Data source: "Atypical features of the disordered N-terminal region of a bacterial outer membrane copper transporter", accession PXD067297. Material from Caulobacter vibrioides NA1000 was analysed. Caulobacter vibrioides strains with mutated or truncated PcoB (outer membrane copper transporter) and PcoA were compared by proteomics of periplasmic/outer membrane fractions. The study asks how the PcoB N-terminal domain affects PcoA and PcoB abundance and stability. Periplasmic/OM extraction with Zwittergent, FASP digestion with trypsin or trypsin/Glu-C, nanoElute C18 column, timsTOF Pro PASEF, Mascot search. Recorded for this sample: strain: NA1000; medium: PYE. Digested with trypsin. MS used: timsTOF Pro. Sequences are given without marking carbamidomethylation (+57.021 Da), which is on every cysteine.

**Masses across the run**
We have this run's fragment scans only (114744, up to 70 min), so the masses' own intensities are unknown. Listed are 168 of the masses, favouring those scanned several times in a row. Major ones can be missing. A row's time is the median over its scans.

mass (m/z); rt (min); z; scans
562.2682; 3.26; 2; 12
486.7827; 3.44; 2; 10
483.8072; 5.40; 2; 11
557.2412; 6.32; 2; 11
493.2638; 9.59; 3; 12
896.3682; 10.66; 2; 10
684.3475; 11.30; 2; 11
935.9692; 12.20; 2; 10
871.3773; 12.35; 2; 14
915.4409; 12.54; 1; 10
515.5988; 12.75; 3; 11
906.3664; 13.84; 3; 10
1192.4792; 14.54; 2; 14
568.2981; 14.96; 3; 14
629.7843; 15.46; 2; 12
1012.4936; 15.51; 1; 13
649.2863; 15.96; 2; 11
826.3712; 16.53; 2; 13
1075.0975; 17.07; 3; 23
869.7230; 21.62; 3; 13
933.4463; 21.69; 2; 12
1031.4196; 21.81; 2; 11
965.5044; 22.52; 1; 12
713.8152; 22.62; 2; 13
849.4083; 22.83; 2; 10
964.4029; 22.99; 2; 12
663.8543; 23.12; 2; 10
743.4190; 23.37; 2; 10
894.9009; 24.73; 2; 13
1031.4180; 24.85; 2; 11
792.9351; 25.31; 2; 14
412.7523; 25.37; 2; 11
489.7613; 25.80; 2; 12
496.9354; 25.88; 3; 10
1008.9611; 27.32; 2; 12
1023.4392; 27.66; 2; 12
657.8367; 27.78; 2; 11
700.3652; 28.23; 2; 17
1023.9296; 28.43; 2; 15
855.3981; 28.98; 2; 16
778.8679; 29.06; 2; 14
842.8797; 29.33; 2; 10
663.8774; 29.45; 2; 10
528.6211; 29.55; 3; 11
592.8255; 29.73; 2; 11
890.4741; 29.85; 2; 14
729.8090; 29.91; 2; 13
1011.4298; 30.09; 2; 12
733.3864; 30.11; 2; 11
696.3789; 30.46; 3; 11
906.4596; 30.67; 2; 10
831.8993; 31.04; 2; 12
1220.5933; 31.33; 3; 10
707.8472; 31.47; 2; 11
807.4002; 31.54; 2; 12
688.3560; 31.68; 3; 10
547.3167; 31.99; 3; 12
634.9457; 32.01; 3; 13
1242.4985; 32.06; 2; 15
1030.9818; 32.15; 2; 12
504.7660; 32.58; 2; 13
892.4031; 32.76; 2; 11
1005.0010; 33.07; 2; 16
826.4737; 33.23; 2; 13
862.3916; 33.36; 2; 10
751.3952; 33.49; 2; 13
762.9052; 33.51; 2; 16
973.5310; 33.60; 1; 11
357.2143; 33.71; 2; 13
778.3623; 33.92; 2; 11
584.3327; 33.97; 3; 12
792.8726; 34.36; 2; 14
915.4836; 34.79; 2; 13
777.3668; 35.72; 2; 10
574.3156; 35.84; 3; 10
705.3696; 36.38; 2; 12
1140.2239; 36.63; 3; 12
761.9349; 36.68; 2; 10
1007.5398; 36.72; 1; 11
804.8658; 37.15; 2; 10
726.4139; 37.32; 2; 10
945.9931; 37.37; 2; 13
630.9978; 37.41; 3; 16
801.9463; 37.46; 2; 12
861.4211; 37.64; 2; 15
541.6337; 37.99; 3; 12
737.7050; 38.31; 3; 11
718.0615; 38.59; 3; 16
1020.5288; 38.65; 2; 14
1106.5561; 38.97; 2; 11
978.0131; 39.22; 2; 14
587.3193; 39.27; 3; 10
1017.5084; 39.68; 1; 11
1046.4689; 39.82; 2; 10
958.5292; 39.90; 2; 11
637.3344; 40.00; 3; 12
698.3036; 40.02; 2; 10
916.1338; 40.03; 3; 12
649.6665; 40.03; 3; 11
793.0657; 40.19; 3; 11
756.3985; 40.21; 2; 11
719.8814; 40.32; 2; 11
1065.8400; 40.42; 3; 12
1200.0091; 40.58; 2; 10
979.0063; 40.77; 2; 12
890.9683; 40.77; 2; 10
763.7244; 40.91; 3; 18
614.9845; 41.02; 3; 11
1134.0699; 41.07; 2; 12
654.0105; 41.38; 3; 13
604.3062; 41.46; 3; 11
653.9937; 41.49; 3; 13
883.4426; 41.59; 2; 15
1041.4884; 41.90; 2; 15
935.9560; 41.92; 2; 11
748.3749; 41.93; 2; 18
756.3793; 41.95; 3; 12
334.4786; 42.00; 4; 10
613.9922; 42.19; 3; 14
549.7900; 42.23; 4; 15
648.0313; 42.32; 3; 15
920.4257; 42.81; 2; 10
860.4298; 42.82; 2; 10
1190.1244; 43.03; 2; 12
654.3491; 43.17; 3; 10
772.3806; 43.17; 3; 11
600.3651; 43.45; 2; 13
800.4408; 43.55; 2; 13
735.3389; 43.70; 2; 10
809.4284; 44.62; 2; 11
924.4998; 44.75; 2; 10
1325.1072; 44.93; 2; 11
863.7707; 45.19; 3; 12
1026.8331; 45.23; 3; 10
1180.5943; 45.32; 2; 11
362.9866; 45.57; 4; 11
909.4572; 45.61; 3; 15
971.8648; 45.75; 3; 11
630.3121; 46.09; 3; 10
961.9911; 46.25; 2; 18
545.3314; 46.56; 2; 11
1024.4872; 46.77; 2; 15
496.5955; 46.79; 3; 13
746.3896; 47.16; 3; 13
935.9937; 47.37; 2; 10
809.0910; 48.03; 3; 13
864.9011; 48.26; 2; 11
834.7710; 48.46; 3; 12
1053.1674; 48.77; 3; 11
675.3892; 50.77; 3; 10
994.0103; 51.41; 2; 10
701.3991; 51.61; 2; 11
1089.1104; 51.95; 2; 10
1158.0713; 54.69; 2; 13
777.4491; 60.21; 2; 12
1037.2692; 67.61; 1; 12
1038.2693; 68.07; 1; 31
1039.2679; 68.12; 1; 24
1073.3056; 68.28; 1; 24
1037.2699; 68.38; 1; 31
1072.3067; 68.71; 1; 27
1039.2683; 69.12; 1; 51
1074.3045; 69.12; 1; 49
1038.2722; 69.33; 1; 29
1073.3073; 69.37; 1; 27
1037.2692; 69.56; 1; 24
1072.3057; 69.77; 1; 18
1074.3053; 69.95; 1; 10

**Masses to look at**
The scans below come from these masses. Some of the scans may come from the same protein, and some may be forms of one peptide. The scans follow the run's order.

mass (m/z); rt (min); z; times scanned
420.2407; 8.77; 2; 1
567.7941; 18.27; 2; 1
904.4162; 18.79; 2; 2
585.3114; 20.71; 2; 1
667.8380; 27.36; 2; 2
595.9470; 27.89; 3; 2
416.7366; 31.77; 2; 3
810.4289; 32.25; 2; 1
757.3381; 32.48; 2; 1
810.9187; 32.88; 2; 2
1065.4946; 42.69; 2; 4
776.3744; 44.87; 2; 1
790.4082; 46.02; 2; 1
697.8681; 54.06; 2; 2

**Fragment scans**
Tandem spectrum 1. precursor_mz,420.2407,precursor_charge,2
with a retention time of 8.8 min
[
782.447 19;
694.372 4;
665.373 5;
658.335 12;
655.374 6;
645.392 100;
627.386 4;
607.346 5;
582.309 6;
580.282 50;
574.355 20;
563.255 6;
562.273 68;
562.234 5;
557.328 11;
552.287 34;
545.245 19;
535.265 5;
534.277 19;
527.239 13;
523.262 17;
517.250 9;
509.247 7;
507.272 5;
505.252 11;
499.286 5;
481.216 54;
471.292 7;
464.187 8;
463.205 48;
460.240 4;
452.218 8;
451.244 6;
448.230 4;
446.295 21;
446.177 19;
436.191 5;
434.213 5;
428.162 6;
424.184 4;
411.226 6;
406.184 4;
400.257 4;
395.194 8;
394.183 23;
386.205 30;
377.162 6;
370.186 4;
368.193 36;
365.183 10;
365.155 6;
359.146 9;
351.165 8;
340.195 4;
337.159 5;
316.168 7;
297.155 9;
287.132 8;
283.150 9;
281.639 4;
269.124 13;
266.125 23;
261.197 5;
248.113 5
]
Top candidate: GHAQSVIK
Match confidence: 99%
Labelled peaks:
y4 446.295
y5 574.355
y6 645.392
y7 782.447
b3 266.125
b4 394.183
b5 481.216
b6 580.282
y5-NH3 557.328
y6-H2O 627.386
b3-H2O 248.113
b5-H2O 463.205
b5-NH3 464.187
b6-H2O 562.273
b6-NH3 563.255
b6-H2O++ 281.639
a6 552.287
int. AQS-H2O 269.124
int. AQS 287.132
int. HAQ 337.159
int. AQSV 386.205

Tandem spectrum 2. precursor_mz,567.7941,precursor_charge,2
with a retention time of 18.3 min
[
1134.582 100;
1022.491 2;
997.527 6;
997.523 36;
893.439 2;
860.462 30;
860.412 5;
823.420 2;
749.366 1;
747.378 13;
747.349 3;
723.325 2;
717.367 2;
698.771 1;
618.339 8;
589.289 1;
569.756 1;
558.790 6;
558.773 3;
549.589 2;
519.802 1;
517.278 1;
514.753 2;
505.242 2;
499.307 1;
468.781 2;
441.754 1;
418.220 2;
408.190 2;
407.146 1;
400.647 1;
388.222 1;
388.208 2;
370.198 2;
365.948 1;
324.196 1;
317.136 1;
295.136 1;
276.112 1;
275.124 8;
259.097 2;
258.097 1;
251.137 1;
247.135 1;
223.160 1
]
Top candidate: HHIETVWGR
Match confidence: 99%
Labelled peaks:
y3 418.220
y5 618.339
y6 747.378
y7 860.462
y8 997.523
b2 275.124
b3 388.208
b6 717.367
b3-H2O 370.198
prec-H2O++ 558.790
prec 1134.582

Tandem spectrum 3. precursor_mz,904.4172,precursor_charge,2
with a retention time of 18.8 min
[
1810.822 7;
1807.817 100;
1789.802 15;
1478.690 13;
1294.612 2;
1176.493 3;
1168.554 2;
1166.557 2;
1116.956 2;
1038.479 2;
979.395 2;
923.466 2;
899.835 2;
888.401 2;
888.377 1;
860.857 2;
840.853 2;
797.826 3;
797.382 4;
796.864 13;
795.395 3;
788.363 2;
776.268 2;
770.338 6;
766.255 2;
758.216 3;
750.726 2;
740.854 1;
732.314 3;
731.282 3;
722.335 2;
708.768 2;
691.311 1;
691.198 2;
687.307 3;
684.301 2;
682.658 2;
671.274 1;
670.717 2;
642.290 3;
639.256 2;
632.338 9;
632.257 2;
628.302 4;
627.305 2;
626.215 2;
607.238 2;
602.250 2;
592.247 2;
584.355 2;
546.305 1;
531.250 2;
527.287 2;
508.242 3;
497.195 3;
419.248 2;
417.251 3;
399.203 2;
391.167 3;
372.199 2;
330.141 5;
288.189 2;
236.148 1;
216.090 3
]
Top candidate: SQNPSQQDQYSQELR
Match confidence: 99%
Labelled peaks:
y3 417.251
y5 632.338
y6 795.395
y7 923.466
y8 1038.479
y9 1166.557
y10 1294.612
y11++ 691.311
y12 1478.690
y13++ 796.864
b3 330.141
b6 642.290
b7 770.338
b10 1176.493
y4-H2O 527.287
y13-NH3++ 788.363
b5-NH3 497.195
prec 1807.817
int. PSQQDQ 684.301

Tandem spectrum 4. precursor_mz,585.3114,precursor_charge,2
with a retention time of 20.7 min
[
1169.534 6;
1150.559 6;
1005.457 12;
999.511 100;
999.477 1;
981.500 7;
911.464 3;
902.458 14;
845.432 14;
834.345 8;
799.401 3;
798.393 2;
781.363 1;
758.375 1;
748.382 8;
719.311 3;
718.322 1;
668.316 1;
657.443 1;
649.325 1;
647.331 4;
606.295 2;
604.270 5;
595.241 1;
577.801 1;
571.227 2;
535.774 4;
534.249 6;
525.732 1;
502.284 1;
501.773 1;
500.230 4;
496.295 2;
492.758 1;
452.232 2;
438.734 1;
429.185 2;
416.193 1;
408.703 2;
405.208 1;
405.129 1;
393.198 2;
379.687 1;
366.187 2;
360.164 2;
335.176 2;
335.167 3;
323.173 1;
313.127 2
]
Top candidate: VAPGPTLETER
Match confidence: 99%
Labelled peaks:
y3 405.208
y4 534.249
y5 647.331
y6 748.382
y7 845.432
y8 902.458
y9 999.511
y10++ 535.774
y9-H2O 981.500

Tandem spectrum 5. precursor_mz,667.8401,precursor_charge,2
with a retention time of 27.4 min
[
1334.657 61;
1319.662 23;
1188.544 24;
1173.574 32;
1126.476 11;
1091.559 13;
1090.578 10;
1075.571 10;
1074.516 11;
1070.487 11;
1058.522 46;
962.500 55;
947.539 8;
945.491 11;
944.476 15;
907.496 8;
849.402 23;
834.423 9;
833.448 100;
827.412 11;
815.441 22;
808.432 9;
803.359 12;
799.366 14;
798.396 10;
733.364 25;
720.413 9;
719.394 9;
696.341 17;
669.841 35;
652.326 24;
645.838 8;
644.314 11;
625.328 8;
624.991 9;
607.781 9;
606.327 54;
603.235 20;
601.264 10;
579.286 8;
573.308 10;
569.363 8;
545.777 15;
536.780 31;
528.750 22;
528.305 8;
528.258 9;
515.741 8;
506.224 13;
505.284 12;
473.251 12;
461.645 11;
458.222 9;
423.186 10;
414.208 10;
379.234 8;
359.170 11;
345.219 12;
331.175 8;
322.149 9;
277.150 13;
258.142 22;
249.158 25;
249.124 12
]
Top candidate: YINEQDNLGLR
Match confidence: 90%
Labelled peaks:
y3 345.219
y7 815.441
y8 944.476
y9 1058.522
b2 277.150
y7-NH3 798.396
a2 249.158
prec 1334.657

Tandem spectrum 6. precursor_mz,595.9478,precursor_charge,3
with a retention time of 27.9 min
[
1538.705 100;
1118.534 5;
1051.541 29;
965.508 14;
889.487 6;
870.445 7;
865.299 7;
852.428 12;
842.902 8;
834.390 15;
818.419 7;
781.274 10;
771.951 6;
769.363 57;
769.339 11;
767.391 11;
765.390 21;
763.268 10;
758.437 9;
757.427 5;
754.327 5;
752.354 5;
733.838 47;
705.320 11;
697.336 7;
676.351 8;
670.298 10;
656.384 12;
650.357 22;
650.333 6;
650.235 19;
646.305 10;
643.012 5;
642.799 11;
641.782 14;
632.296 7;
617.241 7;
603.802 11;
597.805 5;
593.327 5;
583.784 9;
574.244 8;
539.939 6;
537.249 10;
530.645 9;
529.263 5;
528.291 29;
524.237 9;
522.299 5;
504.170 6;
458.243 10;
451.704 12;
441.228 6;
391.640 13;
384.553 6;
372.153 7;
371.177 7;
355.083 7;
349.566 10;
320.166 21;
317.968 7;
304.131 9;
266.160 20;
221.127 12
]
Top candidate: TFAGGADDYMTKPFHK
Match confidence: 99%
Labelled peaks:
y4 528.291
y5 656.384
y6 757.427
y8 1051.541
y9++ 583.784
y12++ 705.320
y13++ 733.838
y14++ 769.363
y15++ 842.902
b3 320.166
y2-H2O 266.160
y10-H2O++ 632.296
y15-NH3++ 834.390
a2 221.127
int. MTKP 458.243

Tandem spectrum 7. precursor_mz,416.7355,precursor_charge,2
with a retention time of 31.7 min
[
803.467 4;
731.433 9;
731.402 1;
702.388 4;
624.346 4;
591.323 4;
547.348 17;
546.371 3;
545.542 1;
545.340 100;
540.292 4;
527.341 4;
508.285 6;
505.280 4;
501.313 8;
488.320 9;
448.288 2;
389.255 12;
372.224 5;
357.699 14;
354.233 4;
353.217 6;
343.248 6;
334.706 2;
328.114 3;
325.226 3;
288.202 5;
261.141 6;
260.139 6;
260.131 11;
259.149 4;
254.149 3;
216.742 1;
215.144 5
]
Top candidate: TWGVTLR
Match confidence: 99%
Labelled peaks:
y2 288.202
y3 389.255
y4 488.320
y5 545.340
y6 731.433
y3-NH3 372.224
y6-NH3++ 357.699
a2 260.139

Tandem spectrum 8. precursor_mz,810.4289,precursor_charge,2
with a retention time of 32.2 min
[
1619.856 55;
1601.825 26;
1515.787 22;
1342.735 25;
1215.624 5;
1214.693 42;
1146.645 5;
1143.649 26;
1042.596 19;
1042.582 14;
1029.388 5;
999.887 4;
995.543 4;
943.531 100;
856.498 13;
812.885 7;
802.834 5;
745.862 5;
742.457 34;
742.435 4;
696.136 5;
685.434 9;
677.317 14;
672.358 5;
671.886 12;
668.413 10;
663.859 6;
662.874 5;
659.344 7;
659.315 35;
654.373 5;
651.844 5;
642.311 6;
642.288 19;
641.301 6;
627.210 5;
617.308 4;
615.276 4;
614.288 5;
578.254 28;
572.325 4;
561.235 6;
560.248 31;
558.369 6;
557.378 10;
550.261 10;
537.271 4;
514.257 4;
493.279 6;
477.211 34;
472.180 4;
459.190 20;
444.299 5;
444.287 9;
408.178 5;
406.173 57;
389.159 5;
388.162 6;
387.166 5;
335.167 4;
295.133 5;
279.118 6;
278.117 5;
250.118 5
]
Top candidate: NYQATVSNGQLGVLR
Match confidence: 99%
Labelled peaks:
y4 444.299
y5 557.378
y6 685.434
y7 742.457
y8 856.498
y9 943.531
y10 1042.596
y11 1143.649
y11++ 572.325
y12 1214.693
y13 1342.735
y13++ 671.886
b2 278.117
b3 406.173
b4 477.211
b5 578.254
b6 677.317
y6-NH3 668.413
y13-H2O++ 662.874
b3-H2O 388.162
b4-H2O 459.190
b5-H2O 560.248
b5-NH3 561.235
b6-H2O 659.315
a2 250.118
a5 550.261
prec 1619.856
int. SNGQ 387.166

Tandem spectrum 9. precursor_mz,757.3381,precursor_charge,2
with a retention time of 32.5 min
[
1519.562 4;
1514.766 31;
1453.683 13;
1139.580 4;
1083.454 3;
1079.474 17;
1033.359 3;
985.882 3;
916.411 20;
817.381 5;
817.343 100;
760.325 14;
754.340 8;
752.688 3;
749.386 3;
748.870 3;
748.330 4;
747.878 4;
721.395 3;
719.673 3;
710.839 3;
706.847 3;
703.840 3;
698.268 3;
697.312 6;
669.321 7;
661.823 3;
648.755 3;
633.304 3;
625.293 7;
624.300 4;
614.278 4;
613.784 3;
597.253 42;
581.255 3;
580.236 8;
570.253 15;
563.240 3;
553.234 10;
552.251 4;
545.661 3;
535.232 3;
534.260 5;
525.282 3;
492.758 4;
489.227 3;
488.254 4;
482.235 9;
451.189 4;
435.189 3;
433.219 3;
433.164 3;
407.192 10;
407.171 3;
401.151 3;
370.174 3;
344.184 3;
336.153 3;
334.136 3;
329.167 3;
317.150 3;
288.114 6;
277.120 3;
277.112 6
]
Top candidate: TGEFYVGYDGSYR
Match confidence: 90%
Labelled peaks:
y4 482.235
y5 597.253
y6 760.325
y7 817.343
y8 916.411
y9 1079.474
y10++ 613.784
b3 288.114
b4 435.189
b6 697.312
b7 754.340
b5-H2O 580.236
a4 407.192
a6 669.321
prec-H2O++ 748.330
int. GEF 334.136

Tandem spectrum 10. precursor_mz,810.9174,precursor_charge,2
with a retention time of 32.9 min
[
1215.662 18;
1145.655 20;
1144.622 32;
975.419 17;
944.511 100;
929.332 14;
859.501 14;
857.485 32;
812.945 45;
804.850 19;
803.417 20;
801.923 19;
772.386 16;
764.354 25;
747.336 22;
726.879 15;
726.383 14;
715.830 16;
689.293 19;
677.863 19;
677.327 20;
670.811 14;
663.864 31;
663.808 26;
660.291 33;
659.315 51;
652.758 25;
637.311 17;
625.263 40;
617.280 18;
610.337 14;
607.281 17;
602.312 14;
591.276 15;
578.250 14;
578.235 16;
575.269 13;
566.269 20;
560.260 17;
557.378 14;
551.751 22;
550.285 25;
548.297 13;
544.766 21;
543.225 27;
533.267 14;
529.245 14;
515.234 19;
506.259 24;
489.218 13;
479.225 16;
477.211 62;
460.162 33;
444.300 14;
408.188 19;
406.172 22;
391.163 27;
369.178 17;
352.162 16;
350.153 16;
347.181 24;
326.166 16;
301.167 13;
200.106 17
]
Against scan 8, the neutral mass is about 0.98 Da heavier. Shared peaks include that scan's b3, b4, b5, b6, y4 and y5. Moved by the same mass: scan 8's y8 to 857.485, y9 to 944.511, y11 to 1144.622, y12 to 1215.662.
Top candidate: NYQATVSN(+0.98)GQLGVLR
Match confidence: 75%
Not ruled out: NYQATVSNGQ(+0.98)LGVLR (20%)
Labelled peaks for the leading candidate:
y4 444.300
y5 557.378
y8 857.485
y9 944.511
y11 1144.622
y12 1215.662
b3 406.172
b4 477.211
b5 578.250
b6 677.327
b7 764.354
y13-NH3++ 663.864
b6-H2O 659.315
b6-NH3 660.291
b7-NH3 747.336
prec-H2O++ 801.923

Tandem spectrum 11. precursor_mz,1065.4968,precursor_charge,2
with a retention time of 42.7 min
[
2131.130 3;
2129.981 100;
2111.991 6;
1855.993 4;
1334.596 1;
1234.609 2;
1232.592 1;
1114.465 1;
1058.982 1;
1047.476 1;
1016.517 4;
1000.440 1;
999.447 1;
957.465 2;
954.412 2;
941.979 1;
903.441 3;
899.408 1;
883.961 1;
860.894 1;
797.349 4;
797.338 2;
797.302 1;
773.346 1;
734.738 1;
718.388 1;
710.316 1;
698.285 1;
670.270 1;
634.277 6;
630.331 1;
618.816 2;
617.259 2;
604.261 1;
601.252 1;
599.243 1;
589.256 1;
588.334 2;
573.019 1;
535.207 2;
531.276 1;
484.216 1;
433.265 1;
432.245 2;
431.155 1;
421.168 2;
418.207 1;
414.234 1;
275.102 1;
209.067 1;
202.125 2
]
Top candidate: SEGFNVYTTDLGEEGVDLGK
Match confidence: 99%
Labelled peaks:
y4 432.245
y6 588.334
y9 903.441
y10 1016.517
y12 1232.592
y18++ 957.465
b4 421.168
b5 535.207
b6 634.277
b7 797.349
b9 999.447
b10 1114.465
y4-H2O 414.234
b6-NH3 617.259
prec 2129.981

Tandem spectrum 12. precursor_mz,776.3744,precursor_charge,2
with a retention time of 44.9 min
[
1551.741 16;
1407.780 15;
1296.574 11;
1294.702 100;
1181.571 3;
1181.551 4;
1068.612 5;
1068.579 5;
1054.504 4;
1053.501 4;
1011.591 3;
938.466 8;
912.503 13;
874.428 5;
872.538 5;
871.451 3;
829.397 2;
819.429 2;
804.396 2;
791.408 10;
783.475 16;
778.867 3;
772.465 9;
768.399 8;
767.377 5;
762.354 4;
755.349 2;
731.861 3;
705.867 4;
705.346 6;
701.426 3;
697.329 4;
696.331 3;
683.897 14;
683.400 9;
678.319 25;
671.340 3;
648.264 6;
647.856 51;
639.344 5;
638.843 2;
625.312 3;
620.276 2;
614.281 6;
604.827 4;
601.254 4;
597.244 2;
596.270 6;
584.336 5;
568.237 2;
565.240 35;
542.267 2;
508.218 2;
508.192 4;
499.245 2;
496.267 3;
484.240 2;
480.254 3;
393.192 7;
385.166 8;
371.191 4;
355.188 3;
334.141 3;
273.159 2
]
Top candidate: no reliable match

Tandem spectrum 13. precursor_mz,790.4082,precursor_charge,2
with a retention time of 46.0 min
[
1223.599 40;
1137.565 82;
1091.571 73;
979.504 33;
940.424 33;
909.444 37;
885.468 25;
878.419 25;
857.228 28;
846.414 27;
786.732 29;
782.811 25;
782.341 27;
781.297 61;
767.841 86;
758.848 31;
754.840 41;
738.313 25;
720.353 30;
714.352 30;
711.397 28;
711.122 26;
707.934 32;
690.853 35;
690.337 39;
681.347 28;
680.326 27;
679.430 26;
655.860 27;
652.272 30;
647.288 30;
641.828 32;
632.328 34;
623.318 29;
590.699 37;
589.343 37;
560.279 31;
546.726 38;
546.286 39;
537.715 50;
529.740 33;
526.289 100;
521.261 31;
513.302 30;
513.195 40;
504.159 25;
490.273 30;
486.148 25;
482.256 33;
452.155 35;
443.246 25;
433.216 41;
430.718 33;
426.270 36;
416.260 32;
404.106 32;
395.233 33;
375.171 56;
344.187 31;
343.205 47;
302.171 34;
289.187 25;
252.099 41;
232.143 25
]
Top candidate: LSLETGAGDFFVPAR
Match confidence: 90%
Labelled peaks:
y3 343.205
y5 589.343
y9 979.504
y11 1137.565
y13++ 690.337
b4 443.246
y11-H2O++ 560.279
y13-H2O++ 681.347
b5-H2O 526.289

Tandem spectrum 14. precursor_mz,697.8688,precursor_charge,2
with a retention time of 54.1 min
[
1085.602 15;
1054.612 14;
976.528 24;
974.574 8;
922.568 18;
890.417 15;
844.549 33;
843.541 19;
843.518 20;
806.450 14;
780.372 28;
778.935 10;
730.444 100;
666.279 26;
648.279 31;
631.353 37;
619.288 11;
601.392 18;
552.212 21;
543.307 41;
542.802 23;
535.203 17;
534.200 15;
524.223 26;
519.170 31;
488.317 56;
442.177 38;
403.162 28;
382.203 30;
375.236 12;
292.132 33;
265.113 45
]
Top candidate: EYQMLELLSLR
Match confidence: 99%
Labelled peaks:
y3 375.236
y4 488.317
y5 601.392
y6 730.444
y7 843.518
y8 974.574
b4 552.212
y9-NH3 1085.602
y9-NH3++ 543.307
b3-H2O 403.162
b4-H2O 534.200
b5-NH3 648.279

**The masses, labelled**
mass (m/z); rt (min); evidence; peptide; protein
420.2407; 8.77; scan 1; GHAQSVIK; ctrA
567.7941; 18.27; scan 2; HHIETVWGR; ctrA
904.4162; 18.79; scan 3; SQNPSQQDQYSQELR; TonB-dependent receptor (A0A0H3C662)
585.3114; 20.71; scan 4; VAPGPTLETER; Ribosomal-protein-alanine acetyltransferase (A0A0H3C6J1)
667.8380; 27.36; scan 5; YINEQDNLGLR; TonB-dependent receptor (A0A0H3C662)
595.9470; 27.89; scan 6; TFAGGADDYMTKPFHK; ctrA
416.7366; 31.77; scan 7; TWGVTLR; TonB-dependent receptor (A0A0H3C662)
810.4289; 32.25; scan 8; NYQATVSNGQLGVLR; TonB-dependent receptor (A0A0H3C662)
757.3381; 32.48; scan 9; TGEFYVGYDGSYR; TonB-dependent receptor (A0A0H3C662)
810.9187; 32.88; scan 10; NYQATVSN(+0.98)GQLGVLR (site uncertain); TonB-dependent receptor (A0A0H3C662)
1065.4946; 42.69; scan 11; SEGFNVYTTDLGEEGVDLGK; ctrA
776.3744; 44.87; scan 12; unlabelled; -
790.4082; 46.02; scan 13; LSLETGAGDFFVPAR; IAA acetyltransferase (A0A0H3C9G2)
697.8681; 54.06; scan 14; EYQMLELLSLR; ctrA

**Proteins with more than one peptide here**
- Scans 1, 2, 6, 11 and 14: 5 peptides of Cell cycle transcriptional regulator CtrA (ctrA, B8H358). These scans cover residues 22-41, 90-105, 121-128, 154-164 and 209-217 of its 231 residues.
- Scans 3, 5, 7, 8, 9 and 10: 5 peptides of TonB-dependent receptor (CCNA_00185, A0A0H3C662). These scans cover residues 259-269, 391-405, 628-642, 750-762 and 832-838 of its 841 residues.